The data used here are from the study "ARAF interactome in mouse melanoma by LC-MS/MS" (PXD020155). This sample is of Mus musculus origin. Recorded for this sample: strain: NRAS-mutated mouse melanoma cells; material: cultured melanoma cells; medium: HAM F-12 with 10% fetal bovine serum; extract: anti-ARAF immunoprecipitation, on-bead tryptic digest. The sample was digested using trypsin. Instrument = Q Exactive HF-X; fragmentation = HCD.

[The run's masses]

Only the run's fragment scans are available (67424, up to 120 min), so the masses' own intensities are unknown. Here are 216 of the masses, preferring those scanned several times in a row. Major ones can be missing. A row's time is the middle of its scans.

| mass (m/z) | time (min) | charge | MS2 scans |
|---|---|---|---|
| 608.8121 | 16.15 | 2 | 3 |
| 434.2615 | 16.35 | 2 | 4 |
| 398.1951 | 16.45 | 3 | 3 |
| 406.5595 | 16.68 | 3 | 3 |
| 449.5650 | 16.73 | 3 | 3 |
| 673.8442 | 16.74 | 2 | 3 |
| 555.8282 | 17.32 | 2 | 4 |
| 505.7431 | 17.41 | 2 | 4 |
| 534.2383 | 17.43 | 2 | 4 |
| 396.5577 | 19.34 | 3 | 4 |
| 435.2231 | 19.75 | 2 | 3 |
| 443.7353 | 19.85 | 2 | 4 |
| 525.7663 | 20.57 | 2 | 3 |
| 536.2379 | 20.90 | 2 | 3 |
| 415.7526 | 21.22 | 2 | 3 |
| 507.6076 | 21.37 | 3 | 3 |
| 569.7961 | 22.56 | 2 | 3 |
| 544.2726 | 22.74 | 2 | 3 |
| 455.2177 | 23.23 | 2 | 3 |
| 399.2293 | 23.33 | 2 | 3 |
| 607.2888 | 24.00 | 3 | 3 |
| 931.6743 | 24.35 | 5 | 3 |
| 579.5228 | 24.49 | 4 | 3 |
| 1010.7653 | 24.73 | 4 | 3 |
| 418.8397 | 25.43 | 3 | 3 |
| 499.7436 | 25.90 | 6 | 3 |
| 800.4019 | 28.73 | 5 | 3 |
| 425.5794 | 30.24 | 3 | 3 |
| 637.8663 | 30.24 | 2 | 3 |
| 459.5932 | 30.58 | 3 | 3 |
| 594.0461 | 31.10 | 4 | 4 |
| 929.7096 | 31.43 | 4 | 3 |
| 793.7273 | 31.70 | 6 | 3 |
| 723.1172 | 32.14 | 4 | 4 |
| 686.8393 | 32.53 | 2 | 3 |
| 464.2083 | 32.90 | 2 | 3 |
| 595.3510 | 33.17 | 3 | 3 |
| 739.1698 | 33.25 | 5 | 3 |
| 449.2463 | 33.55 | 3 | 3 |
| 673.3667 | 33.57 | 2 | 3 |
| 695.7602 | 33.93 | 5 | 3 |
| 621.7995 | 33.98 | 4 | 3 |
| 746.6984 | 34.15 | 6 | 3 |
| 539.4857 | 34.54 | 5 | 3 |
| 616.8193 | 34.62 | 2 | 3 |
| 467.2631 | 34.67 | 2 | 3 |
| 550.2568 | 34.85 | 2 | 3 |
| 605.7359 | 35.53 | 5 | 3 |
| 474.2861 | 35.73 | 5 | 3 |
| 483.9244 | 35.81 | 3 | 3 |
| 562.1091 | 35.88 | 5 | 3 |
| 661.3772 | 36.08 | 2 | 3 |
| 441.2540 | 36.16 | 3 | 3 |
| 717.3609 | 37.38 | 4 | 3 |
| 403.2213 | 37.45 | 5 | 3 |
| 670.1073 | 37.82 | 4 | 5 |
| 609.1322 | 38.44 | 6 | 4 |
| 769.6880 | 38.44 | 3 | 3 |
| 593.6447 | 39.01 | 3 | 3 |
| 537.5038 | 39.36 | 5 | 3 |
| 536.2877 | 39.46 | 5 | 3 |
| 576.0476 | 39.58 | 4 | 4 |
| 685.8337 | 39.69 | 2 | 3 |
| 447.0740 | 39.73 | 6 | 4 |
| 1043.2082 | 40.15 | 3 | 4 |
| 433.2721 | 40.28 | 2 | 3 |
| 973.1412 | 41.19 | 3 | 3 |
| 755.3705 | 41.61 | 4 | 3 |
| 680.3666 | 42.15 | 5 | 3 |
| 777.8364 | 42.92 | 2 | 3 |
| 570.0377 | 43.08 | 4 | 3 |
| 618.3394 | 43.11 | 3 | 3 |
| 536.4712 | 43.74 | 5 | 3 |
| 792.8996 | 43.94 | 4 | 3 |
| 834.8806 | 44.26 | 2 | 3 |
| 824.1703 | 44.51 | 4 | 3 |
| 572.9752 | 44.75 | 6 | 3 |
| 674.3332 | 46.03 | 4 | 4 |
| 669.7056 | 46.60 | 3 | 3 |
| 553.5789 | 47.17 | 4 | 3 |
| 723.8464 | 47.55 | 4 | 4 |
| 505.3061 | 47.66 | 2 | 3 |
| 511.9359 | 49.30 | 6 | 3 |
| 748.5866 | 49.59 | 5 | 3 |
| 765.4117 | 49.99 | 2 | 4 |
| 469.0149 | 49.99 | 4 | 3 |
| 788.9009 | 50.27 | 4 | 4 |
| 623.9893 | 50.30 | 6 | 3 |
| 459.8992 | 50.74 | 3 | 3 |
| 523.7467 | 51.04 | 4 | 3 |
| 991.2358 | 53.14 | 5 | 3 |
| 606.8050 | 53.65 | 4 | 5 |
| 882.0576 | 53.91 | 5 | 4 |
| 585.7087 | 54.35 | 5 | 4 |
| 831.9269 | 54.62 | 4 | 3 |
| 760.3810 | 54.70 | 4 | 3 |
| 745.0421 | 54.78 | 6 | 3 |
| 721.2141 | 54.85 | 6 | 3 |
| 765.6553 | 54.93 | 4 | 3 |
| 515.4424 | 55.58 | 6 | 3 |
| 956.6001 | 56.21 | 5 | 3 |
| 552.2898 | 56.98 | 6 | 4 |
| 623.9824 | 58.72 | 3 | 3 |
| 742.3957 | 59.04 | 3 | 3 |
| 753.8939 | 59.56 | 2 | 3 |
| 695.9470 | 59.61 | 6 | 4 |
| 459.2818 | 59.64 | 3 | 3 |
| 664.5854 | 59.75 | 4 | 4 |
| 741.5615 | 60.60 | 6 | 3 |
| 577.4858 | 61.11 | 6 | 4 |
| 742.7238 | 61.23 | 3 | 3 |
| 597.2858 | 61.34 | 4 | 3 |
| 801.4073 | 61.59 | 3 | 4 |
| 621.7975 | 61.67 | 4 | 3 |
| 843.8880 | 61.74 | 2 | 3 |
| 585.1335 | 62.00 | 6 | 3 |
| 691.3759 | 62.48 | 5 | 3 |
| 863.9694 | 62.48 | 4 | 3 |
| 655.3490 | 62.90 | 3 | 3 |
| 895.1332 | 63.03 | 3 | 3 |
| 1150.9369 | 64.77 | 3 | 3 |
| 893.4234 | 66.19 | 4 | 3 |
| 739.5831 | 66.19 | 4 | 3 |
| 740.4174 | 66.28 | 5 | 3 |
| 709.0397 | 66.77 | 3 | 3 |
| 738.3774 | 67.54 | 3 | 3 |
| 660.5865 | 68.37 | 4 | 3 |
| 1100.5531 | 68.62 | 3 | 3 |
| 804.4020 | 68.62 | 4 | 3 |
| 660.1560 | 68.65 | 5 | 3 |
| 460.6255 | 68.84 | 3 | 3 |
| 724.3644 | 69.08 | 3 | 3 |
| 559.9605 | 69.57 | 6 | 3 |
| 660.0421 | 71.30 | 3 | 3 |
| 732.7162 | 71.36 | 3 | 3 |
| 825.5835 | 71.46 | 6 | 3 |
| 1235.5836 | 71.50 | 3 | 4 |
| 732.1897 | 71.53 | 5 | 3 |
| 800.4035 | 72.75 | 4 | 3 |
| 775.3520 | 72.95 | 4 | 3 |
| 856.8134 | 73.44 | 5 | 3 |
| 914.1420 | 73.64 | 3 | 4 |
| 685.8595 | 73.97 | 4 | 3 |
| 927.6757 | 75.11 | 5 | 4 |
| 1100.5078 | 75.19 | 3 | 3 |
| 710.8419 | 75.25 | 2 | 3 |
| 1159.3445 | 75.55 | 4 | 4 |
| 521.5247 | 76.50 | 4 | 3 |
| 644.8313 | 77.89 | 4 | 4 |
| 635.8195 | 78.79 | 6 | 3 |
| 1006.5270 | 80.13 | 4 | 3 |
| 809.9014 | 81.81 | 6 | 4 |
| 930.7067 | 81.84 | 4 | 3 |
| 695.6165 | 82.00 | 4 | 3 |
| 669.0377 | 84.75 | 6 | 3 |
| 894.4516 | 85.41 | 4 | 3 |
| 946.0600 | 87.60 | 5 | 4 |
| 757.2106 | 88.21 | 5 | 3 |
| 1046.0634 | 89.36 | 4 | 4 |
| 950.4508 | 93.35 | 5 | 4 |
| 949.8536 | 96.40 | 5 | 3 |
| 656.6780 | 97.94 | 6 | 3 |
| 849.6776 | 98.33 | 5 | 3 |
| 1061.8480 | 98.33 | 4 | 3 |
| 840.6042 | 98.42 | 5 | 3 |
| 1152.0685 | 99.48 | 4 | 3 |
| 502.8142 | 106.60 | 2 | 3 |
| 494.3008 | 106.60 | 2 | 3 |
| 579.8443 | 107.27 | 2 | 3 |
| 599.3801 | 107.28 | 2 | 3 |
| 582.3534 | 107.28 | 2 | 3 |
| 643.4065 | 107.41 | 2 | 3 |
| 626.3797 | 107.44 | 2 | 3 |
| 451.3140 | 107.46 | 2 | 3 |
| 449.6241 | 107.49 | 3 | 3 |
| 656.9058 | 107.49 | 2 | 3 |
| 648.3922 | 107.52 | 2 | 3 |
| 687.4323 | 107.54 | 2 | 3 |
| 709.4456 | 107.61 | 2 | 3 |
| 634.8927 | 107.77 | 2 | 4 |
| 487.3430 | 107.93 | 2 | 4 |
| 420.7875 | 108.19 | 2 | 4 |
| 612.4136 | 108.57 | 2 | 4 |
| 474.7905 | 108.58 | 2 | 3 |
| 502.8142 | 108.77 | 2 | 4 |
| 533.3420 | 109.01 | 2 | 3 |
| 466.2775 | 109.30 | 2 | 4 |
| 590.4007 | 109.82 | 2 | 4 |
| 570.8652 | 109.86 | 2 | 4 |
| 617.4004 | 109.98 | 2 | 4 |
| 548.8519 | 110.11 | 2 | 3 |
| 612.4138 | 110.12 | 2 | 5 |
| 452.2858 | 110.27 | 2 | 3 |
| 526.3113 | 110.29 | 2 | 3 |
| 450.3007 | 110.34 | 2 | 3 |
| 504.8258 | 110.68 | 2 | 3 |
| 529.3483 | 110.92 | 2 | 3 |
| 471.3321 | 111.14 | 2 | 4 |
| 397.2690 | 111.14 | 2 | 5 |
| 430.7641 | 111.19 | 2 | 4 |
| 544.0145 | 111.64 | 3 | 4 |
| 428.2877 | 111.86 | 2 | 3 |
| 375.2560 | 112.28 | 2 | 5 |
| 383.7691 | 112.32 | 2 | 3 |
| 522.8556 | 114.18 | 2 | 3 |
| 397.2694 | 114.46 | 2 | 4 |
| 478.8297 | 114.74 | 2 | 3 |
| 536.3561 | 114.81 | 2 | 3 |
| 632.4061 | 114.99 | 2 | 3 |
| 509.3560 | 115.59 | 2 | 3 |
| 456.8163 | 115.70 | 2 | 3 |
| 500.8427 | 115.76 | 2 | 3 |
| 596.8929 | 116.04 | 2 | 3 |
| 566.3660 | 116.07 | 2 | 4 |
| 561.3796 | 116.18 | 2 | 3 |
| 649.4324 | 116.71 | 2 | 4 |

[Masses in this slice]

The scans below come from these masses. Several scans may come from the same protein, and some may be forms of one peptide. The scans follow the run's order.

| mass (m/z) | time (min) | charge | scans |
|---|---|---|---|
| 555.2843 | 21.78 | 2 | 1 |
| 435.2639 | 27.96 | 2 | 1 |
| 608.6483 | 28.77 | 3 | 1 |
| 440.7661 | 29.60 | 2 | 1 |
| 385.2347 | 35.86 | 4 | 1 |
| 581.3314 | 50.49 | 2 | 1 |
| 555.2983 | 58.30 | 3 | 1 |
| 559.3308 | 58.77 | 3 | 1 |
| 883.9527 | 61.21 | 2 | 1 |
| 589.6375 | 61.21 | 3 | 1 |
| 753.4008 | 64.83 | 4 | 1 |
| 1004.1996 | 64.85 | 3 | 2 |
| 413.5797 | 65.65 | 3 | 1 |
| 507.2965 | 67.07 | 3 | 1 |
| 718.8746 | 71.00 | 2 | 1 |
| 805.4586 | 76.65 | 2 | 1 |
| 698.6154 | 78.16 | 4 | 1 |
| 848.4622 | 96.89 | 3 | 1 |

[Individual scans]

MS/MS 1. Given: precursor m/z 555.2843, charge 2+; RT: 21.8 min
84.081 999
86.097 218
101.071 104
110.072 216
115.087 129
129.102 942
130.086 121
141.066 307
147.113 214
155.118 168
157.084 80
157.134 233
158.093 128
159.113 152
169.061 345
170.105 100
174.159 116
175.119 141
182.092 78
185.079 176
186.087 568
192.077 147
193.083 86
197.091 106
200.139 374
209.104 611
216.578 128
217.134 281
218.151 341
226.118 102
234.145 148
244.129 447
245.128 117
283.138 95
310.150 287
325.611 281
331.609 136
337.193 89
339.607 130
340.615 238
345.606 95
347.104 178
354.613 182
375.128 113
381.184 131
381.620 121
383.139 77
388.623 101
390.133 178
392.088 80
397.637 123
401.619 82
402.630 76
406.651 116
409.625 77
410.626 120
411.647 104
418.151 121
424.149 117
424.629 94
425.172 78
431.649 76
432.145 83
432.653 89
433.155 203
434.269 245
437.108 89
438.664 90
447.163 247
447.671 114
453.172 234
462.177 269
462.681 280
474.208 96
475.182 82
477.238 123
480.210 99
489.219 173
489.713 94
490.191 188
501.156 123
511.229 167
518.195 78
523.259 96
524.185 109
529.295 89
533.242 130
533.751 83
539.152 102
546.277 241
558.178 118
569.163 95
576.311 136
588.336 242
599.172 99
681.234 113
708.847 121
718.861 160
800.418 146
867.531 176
Assignments: 84.081 Imm-K-17 | 129.102 y1-18 | 209.104 b2 | 310.150 b3 | 588.336 y6 | 546.277 prec-18^2 | 110.072 Imm-H | 147.113 y1 | 234.145 y2 | 800.418 y8 | 130.086 y1-17
Likeliest peptide: AHTPDPASVSK (very likely, 90%)

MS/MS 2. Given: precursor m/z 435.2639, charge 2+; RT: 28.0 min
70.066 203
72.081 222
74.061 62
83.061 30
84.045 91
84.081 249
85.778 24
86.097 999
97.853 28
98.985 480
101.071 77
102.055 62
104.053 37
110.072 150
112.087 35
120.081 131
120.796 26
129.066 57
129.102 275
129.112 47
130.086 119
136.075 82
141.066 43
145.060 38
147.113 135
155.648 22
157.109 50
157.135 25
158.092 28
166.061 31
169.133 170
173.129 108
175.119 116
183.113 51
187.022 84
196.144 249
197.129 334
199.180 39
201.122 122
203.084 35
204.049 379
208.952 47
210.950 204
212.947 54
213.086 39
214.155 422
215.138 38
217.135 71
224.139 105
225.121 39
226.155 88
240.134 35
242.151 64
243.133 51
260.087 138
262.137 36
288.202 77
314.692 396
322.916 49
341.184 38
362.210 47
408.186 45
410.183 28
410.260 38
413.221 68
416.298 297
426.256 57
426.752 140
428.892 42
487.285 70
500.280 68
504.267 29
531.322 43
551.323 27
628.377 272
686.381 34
Assignments: 86.097 Imm-L/I | 214.155 a2 | 314.692 y5^2 | 416.298 y3 | 129.102 y1-18 | 628.377 y5 | 84.081 Imm-K-17 | 70.066 Imm-P | 426.752 prec-17^2 | 147.113 y1 | 130.086 y1-17 | 224.139 b2-18 | 84.045 Imm-Q-17 | 101.071 a1 | 242.151 b2 | 426.256 prec-18^2 | 129.112 Imm-R | 362.210 b6^2 | 531.322 y4 | 225.121 b2-17 | 112.087 Imm-R-17
Likeliest peptide: QLPDLRK (likely, 80%)

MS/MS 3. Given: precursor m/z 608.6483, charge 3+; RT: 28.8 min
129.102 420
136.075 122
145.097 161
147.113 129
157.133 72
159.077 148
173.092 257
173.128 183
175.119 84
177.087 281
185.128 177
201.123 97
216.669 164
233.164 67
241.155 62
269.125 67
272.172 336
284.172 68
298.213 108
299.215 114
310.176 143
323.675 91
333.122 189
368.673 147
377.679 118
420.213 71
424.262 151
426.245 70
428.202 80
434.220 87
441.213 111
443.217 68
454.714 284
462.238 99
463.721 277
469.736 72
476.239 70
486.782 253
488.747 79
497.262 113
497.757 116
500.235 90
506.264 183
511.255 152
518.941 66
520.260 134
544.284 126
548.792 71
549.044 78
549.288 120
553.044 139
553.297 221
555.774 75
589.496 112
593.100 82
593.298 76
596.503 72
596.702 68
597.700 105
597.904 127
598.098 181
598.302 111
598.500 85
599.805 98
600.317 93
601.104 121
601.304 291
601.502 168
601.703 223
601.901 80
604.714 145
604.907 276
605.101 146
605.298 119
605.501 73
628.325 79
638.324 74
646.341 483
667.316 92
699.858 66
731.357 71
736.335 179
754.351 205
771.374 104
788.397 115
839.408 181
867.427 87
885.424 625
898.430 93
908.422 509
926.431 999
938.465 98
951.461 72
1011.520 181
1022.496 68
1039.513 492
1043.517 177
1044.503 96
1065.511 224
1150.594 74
Assignments: 646.341 y6 | 129.102 y1-18 | 1065.511 b8 | 839.408 b14^2 | 147.113 y1 | 136.075 Imm-Y | 549.288 y5 | 788.397 b6 | 771.374 b6-17 | 323.675 y6^2 | 638.324 b10^2 | 951.461 b7 | 476.239 b7^2 | 284.172 y2 | 233.164 a2
Likeliest peptide: FLERQNYNIPAGHHK (very likely, 90%)

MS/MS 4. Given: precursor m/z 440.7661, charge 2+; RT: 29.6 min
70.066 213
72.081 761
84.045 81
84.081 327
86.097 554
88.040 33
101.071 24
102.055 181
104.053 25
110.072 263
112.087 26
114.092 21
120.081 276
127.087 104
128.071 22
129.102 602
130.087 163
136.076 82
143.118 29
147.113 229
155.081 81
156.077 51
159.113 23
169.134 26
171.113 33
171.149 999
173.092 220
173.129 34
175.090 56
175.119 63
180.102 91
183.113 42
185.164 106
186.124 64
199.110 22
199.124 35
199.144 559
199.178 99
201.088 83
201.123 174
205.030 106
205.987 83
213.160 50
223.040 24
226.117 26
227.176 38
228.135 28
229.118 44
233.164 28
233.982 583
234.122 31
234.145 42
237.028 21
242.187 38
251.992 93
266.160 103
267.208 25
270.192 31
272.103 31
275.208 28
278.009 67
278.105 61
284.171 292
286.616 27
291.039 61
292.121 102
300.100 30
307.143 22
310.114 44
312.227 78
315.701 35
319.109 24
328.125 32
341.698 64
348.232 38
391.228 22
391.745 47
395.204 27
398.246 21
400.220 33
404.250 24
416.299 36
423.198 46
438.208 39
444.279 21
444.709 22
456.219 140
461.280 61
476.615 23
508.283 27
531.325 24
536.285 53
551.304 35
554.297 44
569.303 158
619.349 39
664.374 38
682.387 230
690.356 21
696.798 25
Assignments: 171.149 a2 | 72.081 Imm-V | 129.102 y1-18 | 199.144 b2 | 86.097 Imm-L/I | 84.081 Imm-K-17 | 284.171 y2 | 110.072 Imm-H | 682.387 y6 | 147.113 y1 | 130.087 y1-17 | 569.303 y5 | 456.219 y4 | 185.164 int VL-28 | 266.160 y2-18 | 312.227 b3 | 341.698 y6^2 | 213.160 int VL | 423.198 int LGDH | 310.114 int GDH | 438.208 y4-18 | 227.176 int LL | 664.374 y6-18 | 88.040 Imm-D | 171.113 int LG | 143.118 int LG-28 | 391.228 y7^2
Likeliest peptide: VVLLGDHK (near certain, 99%)

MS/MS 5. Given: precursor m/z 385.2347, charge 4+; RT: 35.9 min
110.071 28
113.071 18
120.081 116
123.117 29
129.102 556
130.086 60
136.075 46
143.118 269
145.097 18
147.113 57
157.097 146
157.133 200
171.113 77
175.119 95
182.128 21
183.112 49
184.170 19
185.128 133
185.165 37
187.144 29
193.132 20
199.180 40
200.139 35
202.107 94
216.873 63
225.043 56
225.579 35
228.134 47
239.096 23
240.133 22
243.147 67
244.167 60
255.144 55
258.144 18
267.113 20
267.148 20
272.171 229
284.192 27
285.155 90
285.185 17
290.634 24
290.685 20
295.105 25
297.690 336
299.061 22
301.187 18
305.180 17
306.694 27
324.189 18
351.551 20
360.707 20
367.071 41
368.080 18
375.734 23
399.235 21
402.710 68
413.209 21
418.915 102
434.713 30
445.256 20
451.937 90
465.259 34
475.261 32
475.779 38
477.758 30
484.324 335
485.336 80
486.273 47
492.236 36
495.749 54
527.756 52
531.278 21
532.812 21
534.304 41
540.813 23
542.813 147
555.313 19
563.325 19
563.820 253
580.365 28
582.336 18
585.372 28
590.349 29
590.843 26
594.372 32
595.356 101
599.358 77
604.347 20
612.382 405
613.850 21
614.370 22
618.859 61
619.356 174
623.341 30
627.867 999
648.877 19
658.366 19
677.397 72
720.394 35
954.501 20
Assignments: 627.867 y12^2 | 129.102 y1-18 | 157.133 a2 | 619.356 y12-17^2 | 542.813 y10^2 | 185.128 b2 | 418.915 y12^3 | 451.937 y13^3 | 599.358 y11^2 | 677.397 y13^2 | 618.859 y12-18^2 | 130.086 y1-17 | 147.113 y1 | 486.273 y9^2 | 228.134 int AVG | 534.304 y10-17^2 | 477.758 y9-17^2 | 590.349 y11-18^2 | 284.192 b3 | 590.843 y11-17^2 | 531.278 y5 | 954.501 y9-17 | 305.180 y3
Likeliest peptide: LAVGLIAGRRPEGTK (near certain, 99%)

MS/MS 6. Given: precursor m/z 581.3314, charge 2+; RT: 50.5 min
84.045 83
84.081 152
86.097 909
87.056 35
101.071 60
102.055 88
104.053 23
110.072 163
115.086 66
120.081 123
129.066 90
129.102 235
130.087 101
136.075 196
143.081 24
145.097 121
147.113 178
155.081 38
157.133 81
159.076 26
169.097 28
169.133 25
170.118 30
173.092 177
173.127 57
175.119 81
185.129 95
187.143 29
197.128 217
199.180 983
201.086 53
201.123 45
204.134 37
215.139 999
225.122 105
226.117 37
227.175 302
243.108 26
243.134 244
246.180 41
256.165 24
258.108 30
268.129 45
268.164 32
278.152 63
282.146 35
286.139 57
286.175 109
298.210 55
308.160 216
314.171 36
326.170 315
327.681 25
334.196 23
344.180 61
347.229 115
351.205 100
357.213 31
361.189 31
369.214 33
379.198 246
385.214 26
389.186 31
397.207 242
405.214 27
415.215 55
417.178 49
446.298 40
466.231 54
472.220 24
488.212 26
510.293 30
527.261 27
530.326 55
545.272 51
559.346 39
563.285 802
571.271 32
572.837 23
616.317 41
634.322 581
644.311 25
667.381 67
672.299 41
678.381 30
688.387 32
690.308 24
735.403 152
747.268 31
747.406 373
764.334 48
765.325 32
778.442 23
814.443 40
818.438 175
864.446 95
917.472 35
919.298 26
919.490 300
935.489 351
Assignments: 199.180 a2 | 86.097 Imm-L/I | 935.489 y9 | 227.175 b2 | 129.102 y1-18 | 147.113 y1 | 84.081 Imm-K-17 | 735.403 y7 | 347.229 y3 | 130.087 y1-17 | 864.446 y8 | 102.055 Imm-E | 84.045 Imm-E-18 | 298.210 b3 | 246.180 y2 | 446.298 y4 | 314.171 int IAE | 917.472 y9-18 | 389.186 int GTMV | 678.381 y6 | 258.108 int AEG | 104.053 Imm-M
Likeliest peptide: LIAEGTMVTVK (near certain, 99%)
Probable co-eluting peptide: EITALAPSTMK (2+), giving 243.134 b2 | 278.152 y2 | 344.180 b3 | 379.198 y3 | 415.215 b4 | 466.231 y4 | 563.285 y5 | 634.322 y6 | 747.406 y7 | 818.438 y8 | 919.490 y9

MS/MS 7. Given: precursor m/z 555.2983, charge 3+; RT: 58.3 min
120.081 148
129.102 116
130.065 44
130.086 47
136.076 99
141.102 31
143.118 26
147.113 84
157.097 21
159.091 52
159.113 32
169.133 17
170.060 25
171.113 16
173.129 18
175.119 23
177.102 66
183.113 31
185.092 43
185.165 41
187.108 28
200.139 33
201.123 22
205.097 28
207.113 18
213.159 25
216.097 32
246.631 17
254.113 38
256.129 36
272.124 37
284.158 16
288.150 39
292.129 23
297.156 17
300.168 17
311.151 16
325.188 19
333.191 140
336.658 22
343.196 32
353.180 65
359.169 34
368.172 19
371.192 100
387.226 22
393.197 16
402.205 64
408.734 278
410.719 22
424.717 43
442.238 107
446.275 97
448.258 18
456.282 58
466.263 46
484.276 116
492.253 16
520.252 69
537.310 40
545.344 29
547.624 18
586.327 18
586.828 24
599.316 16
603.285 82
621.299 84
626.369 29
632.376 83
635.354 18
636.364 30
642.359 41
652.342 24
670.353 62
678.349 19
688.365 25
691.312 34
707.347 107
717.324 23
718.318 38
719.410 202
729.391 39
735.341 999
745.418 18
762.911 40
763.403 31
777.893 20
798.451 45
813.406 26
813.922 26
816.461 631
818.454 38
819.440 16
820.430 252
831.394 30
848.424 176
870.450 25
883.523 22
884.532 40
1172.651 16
Assignments: 735.341 b6 | 816.461 y7 | 408.734 y7^2 | 820.430 a7 | 719.410 y6 | 848.424 b7 | 333.191 y2 | 484.276 int PSSVL | 129.102 y1-18 | 707.347 a6 | 371.192 int PSSV | 136.076 Imm-Y | 446.275 y3 | 147.113 y1 | 621.299 b5 | 632.376 y5 | 603.285 b5-18 | 520.252 b4 | 670.353 int PSSVLW | 159.091 Imm-W | 130.086 y1-17 | 798.451 y7-18 | 185.092 int PS | 424.717 b7^2 | 185.165 int VL-28 | 718.318 b6-17 | 254.113 int PSS-18 | 272.124 int PSS | 359.169 b6-18^2 | 216.097 int TN | 159.113 int SV-28 | 831.394 b7-17 | 545.344 y4 | 187.108 int SV | 213.159 int VL | 717.324 b6-18 | 387.226 int SSVL | 157.097 int PS-28 | 325.188 int NLP | 368.172 b6^2 | 300.168 int LW | 311.151 b5^2 | 492.253 a4
Likeliest peptide: AREYTNLPSSVLWK (near certain, 99%)

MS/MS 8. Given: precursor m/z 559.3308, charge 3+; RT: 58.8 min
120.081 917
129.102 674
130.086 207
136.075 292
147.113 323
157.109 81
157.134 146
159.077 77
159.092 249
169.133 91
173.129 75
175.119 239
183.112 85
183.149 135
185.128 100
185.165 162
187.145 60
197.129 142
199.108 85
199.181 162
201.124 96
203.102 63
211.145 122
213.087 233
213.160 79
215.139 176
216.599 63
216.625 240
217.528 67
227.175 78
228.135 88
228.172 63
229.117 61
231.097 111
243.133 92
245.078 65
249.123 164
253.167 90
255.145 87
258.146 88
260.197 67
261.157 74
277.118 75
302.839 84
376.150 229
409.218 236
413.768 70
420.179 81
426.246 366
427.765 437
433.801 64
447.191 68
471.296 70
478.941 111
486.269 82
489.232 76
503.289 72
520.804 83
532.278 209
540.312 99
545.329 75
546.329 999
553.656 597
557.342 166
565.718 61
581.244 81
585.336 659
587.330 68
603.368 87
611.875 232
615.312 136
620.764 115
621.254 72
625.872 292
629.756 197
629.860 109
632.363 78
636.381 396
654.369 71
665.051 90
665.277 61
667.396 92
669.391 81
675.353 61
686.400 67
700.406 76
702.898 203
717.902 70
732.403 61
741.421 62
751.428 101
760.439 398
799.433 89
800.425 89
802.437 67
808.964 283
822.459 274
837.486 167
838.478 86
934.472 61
Assignments: 546.329 y9^2 | 585.336 b5 | 553.656 prec-17^3 | 427.765 b7^2 | 760.439 y13^2 | 636.381 y6 | 426.246 y4 | 625.872 b10^2 | 822.459 y7 | 159.092 Imm-W | 175.119 y1 | 409.218 y4-17 | 837.486 b7-17 | 557.342 a5 | 751.428 b13^2 | 253.167 b2-17 | 255.145 y2-17 | 520.804 b8^2 | 486.269 int SELR | 157.109 y1-18 | 654.369 y11^2
Likeliest peptide: RLVSELRWPIPGPR (near certain, 99%)

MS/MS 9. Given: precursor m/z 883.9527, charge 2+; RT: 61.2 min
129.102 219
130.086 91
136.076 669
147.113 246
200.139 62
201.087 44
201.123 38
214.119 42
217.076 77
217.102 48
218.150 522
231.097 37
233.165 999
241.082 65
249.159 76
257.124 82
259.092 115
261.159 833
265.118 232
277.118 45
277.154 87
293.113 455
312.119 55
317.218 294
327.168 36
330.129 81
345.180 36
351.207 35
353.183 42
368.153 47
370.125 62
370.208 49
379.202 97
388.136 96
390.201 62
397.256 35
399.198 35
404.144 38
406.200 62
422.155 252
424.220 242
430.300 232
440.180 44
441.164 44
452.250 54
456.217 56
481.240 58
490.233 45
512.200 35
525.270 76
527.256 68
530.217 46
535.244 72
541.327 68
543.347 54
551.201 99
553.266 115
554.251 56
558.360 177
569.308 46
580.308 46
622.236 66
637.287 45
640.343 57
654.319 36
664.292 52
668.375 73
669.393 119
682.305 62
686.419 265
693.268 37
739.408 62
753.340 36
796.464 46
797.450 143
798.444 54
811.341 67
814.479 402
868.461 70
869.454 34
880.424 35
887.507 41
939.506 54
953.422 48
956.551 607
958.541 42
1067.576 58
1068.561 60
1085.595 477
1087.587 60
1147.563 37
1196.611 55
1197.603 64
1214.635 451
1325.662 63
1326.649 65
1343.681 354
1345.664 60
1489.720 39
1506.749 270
Assignments: 233.165 a2 | 261.159 b2 | 136.076 Imm-Y | 956.551 y9 | 218.150 y2 | 1085.595 y10 | 293.113 int YE | 1214.635 y11 | 814.479 y7 | 1343.681 y12 | 317.218 y3 | 1506.749 y13 | 686.419 y6 | 422.155 int YEE | 147.113 y1 | 424.220 b3 | 265.118 int YE-28 | 430.300 y4 | 129.102 y1-18 | 558.360 y5 | 797.450 y7-17 | 669.393 y6-17 | 259.092 int EE | 553.266 b4 | 551.201 int YEEE | 388.136 int EEE | 130.086 y1-17 | 277.154 int LY | 257.124 int QQ | 330.129 int EEA | 525.270 a4 | 249.159 int LY-28 | 1326.649 y12-17 | 241.082 int EE-18 | 1197.603 y11-17 | 1325.662 y12-18 | 406.200 int LYE | 370.125 int EEE-18 | 682.305 b5 | 200.139 y2-18 | 1068.561 y10-17 | 1067.576 y10-18 | 456.217 int AQQQ | 312.119 int EEA-18 | 664.292 b5-18 | 370.208 int QQL | 953.422 b8 | 201.087 int EA | 1489.720 y13-17 | 404.144 int YEE-18 | 201.123 y2-17 | 231.097 int EE-28 | 399.198 int AAQQ
Likeliest peptide: FLYEEEAAQQQLVAK (near certain, 99%)

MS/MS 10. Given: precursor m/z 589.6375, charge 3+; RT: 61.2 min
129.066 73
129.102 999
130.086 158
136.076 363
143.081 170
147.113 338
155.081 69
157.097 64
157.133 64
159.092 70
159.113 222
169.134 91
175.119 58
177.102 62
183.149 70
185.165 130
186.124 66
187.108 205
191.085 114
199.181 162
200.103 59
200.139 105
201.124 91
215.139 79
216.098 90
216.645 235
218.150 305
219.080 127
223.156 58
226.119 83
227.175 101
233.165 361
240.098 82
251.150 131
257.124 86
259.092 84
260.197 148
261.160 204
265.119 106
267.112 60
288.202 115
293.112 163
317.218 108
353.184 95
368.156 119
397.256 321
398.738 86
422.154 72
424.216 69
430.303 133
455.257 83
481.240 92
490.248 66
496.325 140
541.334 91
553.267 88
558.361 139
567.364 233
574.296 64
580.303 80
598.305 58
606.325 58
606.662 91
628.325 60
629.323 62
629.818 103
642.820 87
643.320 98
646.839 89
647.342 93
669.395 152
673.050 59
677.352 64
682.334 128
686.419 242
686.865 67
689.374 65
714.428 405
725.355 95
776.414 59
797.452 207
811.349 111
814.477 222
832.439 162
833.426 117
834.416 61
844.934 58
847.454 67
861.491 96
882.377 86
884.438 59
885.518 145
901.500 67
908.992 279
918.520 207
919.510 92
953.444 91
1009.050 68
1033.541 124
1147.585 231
The same neutral mass as scan 9, in a different charge state and at about the same time. Shared peaks include scan 9's b4, y1, y2, y3, y4, y5, y6 and y7.
Assignments: 129.102 y1-18 | 136.076 Imm-Y | 233.165 a2 | 147.113 y1 | 218.150 y2 | 686.419 y6 | 159.113 y3^2 | 814.477 y7 | 797.452 y7-17 | 261.160 b2 | 130.086 y1-17 | 669.395 y6-17 | 885.518 y8 | 558.361 y5 | 430.303 y4 | 811.349 b6 | 317.218 y3 | 200.139 y2-18 | 541.334 y5-17 | 201.124 y2-17 | 553.267 b4 | 422.154 int YEE
Likeliest peptide: FLYEEEAAQQQLVAK (near certain, 99%)
Probable co-eluting peptide: VSMSSQNDGFFAVHLK (3+), giving 187.108 b2 | 260.197 y2 | 397.256 y3 | 496.325 y4 | 567.364 y5 | 714.428 y6 | 918.520 y8 | 1033.541 y9 | 1147.585 y10

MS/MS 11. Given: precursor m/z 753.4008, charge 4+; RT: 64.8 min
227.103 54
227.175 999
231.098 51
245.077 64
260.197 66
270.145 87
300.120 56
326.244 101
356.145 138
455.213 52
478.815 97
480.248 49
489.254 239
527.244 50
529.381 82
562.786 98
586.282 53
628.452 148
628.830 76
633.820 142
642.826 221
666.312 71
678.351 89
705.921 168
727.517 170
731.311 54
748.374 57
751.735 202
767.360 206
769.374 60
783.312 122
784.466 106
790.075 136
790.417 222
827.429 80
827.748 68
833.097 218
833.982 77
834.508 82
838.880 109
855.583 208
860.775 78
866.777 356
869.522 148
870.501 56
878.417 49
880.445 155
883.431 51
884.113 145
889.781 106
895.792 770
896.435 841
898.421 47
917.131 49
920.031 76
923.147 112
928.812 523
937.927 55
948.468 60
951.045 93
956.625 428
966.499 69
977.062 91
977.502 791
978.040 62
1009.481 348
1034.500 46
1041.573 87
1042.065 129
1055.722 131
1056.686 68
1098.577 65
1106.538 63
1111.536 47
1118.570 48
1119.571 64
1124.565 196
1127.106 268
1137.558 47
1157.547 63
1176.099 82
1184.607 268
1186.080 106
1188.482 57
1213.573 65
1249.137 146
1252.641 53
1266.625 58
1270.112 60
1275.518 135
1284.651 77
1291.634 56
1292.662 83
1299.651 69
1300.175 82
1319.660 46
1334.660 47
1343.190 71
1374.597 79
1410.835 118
Assignments: 227.175 b2 | 895.792 y24^3 | 928.812 y25^3 | 956.625 y8 | 866.777 y23^3 | 1127.106 y20^2 | 1184.607 y21^2 | 833.097 y22^3 | 855.583 y7 | 751.735 y20^3 | 727.517 y6 | 705.921 y12^2 | 628.452 y5 | 1249.137 y22^2 | 356.145 int PEE | 790.075 y21^3 | 1410.835 y12 | 326.244 b3 | 478.815 y8^2 | 977.062 y17^2 | 1041.573 y18^2 | 1176.099 y21-17^2 | 529.381 y4 | 920.031 y16^2 | 1343.190 y24^2 | 1299.651 y23^2 | 966.499 y26^3 | 260.197 y2 | 1098.577 y19^2 | 245.077 int ED | 227.103 int PE | 455.213 int PEEV | 231.098 int TE | 1118.570 y20-17^2 | 1334.660 y24-17^2 | 1319.660 b24^2
Likeliest peptide: LLVSTEDGNENSRANPEEVTQVVRIIK (near certain, 99%)

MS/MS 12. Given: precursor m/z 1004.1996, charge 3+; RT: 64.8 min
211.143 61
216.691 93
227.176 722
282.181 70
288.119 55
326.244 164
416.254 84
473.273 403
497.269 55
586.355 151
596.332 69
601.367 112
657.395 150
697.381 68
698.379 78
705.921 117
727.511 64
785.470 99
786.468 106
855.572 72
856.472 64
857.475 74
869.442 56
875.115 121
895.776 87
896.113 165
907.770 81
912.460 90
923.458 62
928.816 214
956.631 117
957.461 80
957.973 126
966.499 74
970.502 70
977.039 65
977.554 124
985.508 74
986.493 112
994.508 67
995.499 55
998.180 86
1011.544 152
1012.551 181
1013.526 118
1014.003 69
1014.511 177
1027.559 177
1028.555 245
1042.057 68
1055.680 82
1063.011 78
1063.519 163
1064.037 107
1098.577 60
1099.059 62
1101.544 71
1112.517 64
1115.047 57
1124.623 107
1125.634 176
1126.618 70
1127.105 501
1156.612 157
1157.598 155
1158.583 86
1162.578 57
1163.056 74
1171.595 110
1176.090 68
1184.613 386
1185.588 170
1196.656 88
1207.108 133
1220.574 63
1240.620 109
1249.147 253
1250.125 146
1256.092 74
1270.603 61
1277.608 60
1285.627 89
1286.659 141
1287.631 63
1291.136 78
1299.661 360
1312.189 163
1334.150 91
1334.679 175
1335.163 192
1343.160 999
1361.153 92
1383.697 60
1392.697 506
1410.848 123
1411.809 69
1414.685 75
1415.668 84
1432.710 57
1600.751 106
Same neutral mass as scan 11, at another charge and at about the same time. The peaks in common include scan 11's y12^2, y19^2, y20^2, y21^2, y22^2, y23^2, y24^2 and y26^3.
Assignments: 1343.160 y24^2 | 227.176 b2 | 1392.697 y25^2 | 1127.105 y20^2 | 1184.613 y21^2 | 1299.661 y23^2 | 1249.147 y22^2 | 1334.679 y24-17^2 | 326.244 b3 | 657.395 y11^2 | 1410.848 y12 | 705.921 y12^2 | 956.631 y8 | 1240.620 y22-17^2 | 1600.751 b15 | 1334.150 y24-18^2 | 998.180 prec-18^3 | 1415.668 b13 | 1055.680 y9 | 1291.136 y23-17^2 | 966.499 y26^3 | 855.572 y7 | 1176.090 y21-17^2 | 977.039 y17^2 | 727.511 y6 | 1383.697 y25-18^2 | 1098.577 y19^2
Likeliest peptide: LLVSTEDGNENSRANPEEVTQVVRIIK (near certain, 99%)

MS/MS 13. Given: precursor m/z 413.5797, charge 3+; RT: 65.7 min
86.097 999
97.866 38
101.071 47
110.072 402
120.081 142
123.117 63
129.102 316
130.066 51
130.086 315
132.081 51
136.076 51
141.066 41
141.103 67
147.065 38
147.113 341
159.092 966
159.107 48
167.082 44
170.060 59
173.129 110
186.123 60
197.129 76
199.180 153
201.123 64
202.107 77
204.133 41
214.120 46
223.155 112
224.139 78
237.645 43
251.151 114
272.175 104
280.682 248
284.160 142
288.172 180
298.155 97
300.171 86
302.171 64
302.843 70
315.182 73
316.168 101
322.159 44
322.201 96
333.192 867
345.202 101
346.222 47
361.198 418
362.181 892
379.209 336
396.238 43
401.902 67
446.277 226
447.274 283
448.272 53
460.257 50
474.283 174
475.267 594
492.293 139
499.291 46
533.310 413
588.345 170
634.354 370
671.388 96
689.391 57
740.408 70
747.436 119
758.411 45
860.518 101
Assignments: 86.097 Imm-L/I | 159.092 Imm-W | 362.181 b3-17 | 333.192 y2 | 475.267 b4-17 | 361.198 b3-18 | 533.310 y4 | 110.072 Imm-H | 634.354 y5 | 147.113 y1 | 379.209 b3 | 129.102 y1-18 | 130.086 y1-17 | 446.277 y3 | 474.283 b4-18 | 588.345 b5-17 | 284.160 int LTS-18 | 492.293 b4 | 747.436 y6 | 251.151 int LH | 223.155 int LH-28 | 173.129 int SL-28 | 272.175 int LW-28 | 345.202 b6-17^2 | 316.168 y2-17 | 860.518 y7 | 300.171 int LW | 224.139 b2-18 | 315.182 y2-18 | 302.171 int LTS | 201.123 int SL | 689.391 b6-17 | 101.071 a1 | 499.291 y8^2 | 237.645 b4-18^2
Likeliest peptide: QLHLLTSLWK (near certain, 99%)

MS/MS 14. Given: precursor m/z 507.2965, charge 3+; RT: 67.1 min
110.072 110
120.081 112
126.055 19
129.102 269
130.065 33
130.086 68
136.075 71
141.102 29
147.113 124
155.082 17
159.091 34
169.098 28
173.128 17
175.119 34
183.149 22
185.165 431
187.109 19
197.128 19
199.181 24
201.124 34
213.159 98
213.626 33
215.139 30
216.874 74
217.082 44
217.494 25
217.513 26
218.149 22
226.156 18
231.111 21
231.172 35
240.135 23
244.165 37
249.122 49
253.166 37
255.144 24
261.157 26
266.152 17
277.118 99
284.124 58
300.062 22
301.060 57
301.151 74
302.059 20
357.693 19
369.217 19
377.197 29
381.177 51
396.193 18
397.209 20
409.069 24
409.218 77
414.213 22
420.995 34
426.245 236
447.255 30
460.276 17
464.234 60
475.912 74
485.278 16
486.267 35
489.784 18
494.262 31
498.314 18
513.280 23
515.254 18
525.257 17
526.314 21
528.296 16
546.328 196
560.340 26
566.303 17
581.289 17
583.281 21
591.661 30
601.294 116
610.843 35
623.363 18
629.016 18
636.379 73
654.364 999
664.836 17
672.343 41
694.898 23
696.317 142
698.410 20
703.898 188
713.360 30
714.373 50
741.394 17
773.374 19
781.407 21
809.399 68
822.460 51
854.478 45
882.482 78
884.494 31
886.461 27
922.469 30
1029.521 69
Relative to scan 8, this peptide measures about 156.10 Da lighter. Shared peaks include that scan's y1, y4, y6, y7, y9^2 and y11^2.
Assignments: 654.364 y11^2 | 185.165 a2 | 426.245 y4 | 546.328 y9^2 | 703.898 y12^2 | 213.159 b2 | 409.218 y4-17 | 636.379 y6 | 822.460 y7 | 217.082 int SE | 610.843 y10^2 | 486.267 int SELR | 175.119 y1 | 159.091 Imm-W | 213.626 y4^2 | 884.494 b7 | 169.098 int VS-18 | 255.144 y2-17 | 694.898 y12-18^2 | 698.410 b6 | 187.109 int VS | 489.784 y8^2 | 155.082 int PG
Likeliest peptide: LVSELRWPIPGPR (near certain, 99%)

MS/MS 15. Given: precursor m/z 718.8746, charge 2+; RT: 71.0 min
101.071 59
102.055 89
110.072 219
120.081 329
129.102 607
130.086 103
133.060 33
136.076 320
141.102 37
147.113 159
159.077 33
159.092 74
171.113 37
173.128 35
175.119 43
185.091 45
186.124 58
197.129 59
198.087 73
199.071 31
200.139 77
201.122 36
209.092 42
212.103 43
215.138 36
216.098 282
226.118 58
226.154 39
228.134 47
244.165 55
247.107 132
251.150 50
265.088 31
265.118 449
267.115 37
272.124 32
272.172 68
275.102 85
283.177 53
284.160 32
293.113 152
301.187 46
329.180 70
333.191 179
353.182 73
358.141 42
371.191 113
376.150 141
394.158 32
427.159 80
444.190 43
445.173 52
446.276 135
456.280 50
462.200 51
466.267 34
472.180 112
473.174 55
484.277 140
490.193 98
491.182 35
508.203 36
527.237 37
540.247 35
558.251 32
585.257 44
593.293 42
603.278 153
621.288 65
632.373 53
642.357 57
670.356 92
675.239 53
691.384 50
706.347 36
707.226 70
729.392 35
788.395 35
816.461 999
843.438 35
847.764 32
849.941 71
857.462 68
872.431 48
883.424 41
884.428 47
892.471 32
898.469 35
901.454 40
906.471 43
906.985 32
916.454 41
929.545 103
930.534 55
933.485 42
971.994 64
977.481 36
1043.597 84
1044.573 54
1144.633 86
Against scan 7, this peptide measures about 227.14 Da lighter. Recurring here: that scan's y1, y2, y3, y5 and y7. Moved by the same mass: that scan's b4 to 293.113 (b2 here), b5 to 394.158 (b3 here), b6 to 508.203 (b4 here), b7 to 621.288 (b5 here).
Assignments: 816.461 y7 | 129.102 y1-18 | 265.118 a2 | 136.076 Imm-Y | 216.098 int TN | 333.191 y2 | 147.113 y1 | 603.278 b5-18 | 293.113 b2 | 376.150 b3-18 | 484.277 int PSSVL | 446.276 y3 | 371.191 int PSSV | 130.086 y1-17 | 929.545 y8 | 490.193 b4-18 | 670.356 int PSSVLW | 102.055 a1 | 1144.633 y10 | 275.102 b2-18 | 200.139 int NL-28 | 159.092 Imm-W | 198.087 int TN-18 | 329.180 int TNL | 621.288 b5 | 632.373 y5 | 228.134 int NL | 185.091 int PS | 593.293 a5 | 508.203 b4 | 394.158 b3 | 272.124 int PSS
Likeliest peptide: EYTNLPSSVLWK (near certain, 99%)

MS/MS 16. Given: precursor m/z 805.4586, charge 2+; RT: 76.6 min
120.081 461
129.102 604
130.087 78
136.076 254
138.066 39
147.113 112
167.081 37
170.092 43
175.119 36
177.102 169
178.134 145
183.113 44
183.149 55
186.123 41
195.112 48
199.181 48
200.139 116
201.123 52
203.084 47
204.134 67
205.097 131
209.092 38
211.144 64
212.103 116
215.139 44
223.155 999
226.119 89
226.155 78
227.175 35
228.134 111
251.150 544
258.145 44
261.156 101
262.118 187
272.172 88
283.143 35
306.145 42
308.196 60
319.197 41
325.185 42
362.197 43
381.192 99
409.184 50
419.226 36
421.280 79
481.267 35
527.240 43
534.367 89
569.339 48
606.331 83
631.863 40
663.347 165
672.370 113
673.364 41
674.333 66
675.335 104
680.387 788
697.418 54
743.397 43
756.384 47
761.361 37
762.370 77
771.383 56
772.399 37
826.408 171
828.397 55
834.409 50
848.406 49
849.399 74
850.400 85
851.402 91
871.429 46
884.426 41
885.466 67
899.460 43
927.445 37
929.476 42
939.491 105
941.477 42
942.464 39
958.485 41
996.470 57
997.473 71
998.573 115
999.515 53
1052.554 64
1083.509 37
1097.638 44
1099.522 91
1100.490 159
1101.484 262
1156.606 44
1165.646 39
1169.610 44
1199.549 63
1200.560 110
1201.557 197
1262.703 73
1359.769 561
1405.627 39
Assignments: 223.155 a2 | 680.387 y13^2 | 129.102 y1-18 | 1359.769 y13 | 251.150 b2 | 120.081 Imm-F | 136.076 Imm-Y | 826.408 y8 | 177.102 int FG-28 | 663.347 y7 | 205.097 int FG | 147.113 y1 | 939.491 y9 | 534.367 int PPLLI | 606.331 y6 | 421.280 int IPPL | 130.087 y1-17 | 1262.703 y12 | 204.134 y2 | 211.144 int IP | 308.196 int IPP | 183.149 int IP-28 | 199.181 int LL-28 | 195.112 int PP | 306.145 int FGT | 186.123 y2-18 | 631.863 y12^2 | 1165.646 y11 | 227.175 int LL
Likeliest peptide: HIPPLLIYGPFGTGK (near certain, 99%)

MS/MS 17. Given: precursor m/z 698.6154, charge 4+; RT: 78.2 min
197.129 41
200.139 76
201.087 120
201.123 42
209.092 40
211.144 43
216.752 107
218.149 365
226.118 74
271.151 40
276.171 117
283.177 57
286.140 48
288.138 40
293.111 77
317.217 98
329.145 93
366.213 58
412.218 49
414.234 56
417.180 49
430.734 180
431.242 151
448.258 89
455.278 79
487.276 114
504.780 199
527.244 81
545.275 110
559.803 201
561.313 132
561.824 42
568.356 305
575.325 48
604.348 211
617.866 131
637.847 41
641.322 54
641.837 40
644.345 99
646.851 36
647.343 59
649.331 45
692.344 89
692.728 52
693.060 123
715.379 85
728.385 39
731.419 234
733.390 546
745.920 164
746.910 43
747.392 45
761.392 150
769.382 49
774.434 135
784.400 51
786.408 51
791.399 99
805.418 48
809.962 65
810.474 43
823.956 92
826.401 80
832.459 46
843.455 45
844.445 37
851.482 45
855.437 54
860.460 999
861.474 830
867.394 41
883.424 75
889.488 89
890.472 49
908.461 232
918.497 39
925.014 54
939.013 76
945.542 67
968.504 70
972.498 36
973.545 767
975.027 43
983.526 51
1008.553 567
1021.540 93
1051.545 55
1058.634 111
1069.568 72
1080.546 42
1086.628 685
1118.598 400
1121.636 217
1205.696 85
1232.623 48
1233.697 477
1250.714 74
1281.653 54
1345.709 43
Assignments: 1118.598 y9 | 908.461 y7 | 559.803 y9^2 | 761.392 y6 | 201.087 b2 | 1021.540 y8 | 329.145 b3 | 1281.653 y10 | 575.325 y4
Likeliest peptide: AEQLDGLQRGDLLTYPLFGENKWK (very likely, 90%)
Probable co-eluting peptide: NRIAIYELLFKEGVMVAK (3+), giving 218.149 y2 | 271.151 b2 | 317.217 y3 | 448.258 y4 | 568.356 b5 | 604.348 y6 | 731.419 b6 | 733.390 y7 | 860.460 b7 | 973.545 b8 | 1008.553 y9 | 1086.628 b9 | 1121.636 y10 | 1233.697 b10

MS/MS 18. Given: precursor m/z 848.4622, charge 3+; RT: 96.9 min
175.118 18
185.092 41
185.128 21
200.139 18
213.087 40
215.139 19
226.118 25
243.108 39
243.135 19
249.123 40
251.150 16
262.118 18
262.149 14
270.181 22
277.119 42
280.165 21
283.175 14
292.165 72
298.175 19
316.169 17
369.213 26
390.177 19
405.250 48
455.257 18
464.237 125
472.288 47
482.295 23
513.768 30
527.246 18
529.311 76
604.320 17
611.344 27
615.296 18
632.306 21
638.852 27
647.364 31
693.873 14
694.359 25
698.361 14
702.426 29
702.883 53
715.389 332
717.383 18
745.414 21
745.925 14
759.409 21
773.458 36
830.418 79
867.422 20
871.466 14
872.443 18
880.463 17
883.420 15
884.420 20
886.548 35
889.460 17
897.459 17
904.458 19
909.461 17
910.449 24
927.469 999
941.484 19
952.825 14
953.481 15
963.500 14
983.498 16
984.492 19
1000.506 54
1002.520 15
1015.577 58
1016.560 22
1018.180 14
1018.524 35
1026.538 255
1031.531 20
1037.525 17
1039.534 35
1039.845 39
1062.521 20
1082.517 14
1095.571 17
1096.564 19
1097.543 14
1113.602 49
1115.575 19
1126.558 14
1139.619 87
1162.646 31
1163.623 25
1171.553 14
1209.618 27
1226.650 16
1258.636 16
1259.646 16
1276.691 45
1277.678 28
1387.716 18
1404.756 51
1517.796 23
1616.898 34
Assignments: 927.469 y8 | 715.389 y6 | 1026.538 y9 | 464.237 y8^2 | 1139.619 y10 | 830.418 y7 | 529.311 y5 | 292.165 b2 | 1015.577 b9 | 702.883 b12^2 | 1404.756 b12 | 405.250 b3 | 472.288 y4 | 1276.691 b11 | 277.119 int EF | 185.092 int PS | 249.123 int EF-28 | 213.087 int PD | 243.108 int NQ | 773.458 b7 | 886.548 b8 | 1616.898 b14 | 1162.646 b10 | 513.768 y9^2 | 702.426 b6 | 611.344 int PSLALE | 638.852 b11^2 | 369.213 int PSLA | 694.359 b12-17^2 | 910.449 y8-17 | 482.295 int PSLAL | 185.128 int LA | 280.165 int LPS-18 | 759.409 b13^2 | 243.135 int LE | 215.139 int LE-28 | 390.177 int FNQ | 298.175 int LPS | 175.118 y1 | 455.257 y4-17 | 262.118 int FN | 1387.716 b12-17 | 909.461 y8-18 | 1259.646 b11-17 | 262.149 y2 | 698.361 y6-17 | 693.873 b12-18^2
Likeliest peptide: YKLPSLALEFNQIVPDWGPISR (near certain, 99%)

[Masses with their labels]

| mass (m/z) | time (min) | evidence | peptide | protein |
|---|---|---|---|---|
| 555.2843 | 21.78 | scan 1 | AHTPDPASVSK | Helz2 |
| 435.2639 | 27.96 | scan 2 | QLPDLRK (uncertain) | Helz2, if the peptide is right |
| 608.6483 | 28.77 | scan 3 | FLERQNYNIPAGHHK | Helz2 |
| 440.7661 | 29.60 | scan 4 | VVLLGDHK | Helz2 |
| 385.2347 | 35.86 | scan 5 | LAVGLIAGRRPEGTK | Helz2 |
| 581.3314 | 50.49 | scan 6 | LIAEGTMVTVK | Helz2 |
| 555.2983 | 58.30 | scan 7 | AREYTNLPSSVLWK | Helz2 |
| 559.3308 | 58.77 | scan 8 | RLVSELRWPIPGPR | Helz2 |
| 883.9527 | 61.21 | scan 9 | FLYEEEAAQQQLVAK | Helz2 |
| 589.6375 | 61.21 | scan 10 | FLYEEEAAQQQLVAK | Helz2 |
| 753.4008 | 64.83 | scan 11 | LLVSTEDGNENSRANPEEVTQVVRIIK | Helz2 |
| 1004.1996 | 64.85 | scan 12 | LLVSTEDGNENSRANPEEVTQVVRIIK | Helz2 |
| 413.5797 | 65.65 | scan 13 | QLHLLTSLWK | Helz2 |
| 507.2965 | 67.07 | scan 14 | LVSELRWPIPGPR | Helz2 |
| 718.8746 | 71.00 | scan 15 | EYTNLPSSVLWK | Helz2 |
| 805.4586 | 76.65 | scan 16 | HIPPLLIYGPFGTGK | Helz2 |
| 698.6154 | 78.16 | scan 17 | AEQLDGLQRGDLLTYPLFGENKWK | Helz2 |
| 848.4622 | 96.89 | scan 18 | YKLPSLALEFNQIVPDWGPISR | Helz2 |

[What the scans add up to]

- Scans 1, 3, 4, 5, 6, 7, 8, 9, 10, 11, 12, 13, 14, 15, 16, 17 and 18: 15 peptides of 3'-5' exoribonuclease HELZ2 (Helz2, E9QAM5). These scans cover residues 252-275, 564-585, 595-609, 767-796, 1231-1241, 1337-1350, 1541-1551, 1826-1835, 2375-2388, 2434-2448, 2681-2688 and 2777-2803 of its 2947 residues. Scan 2 may belong here too.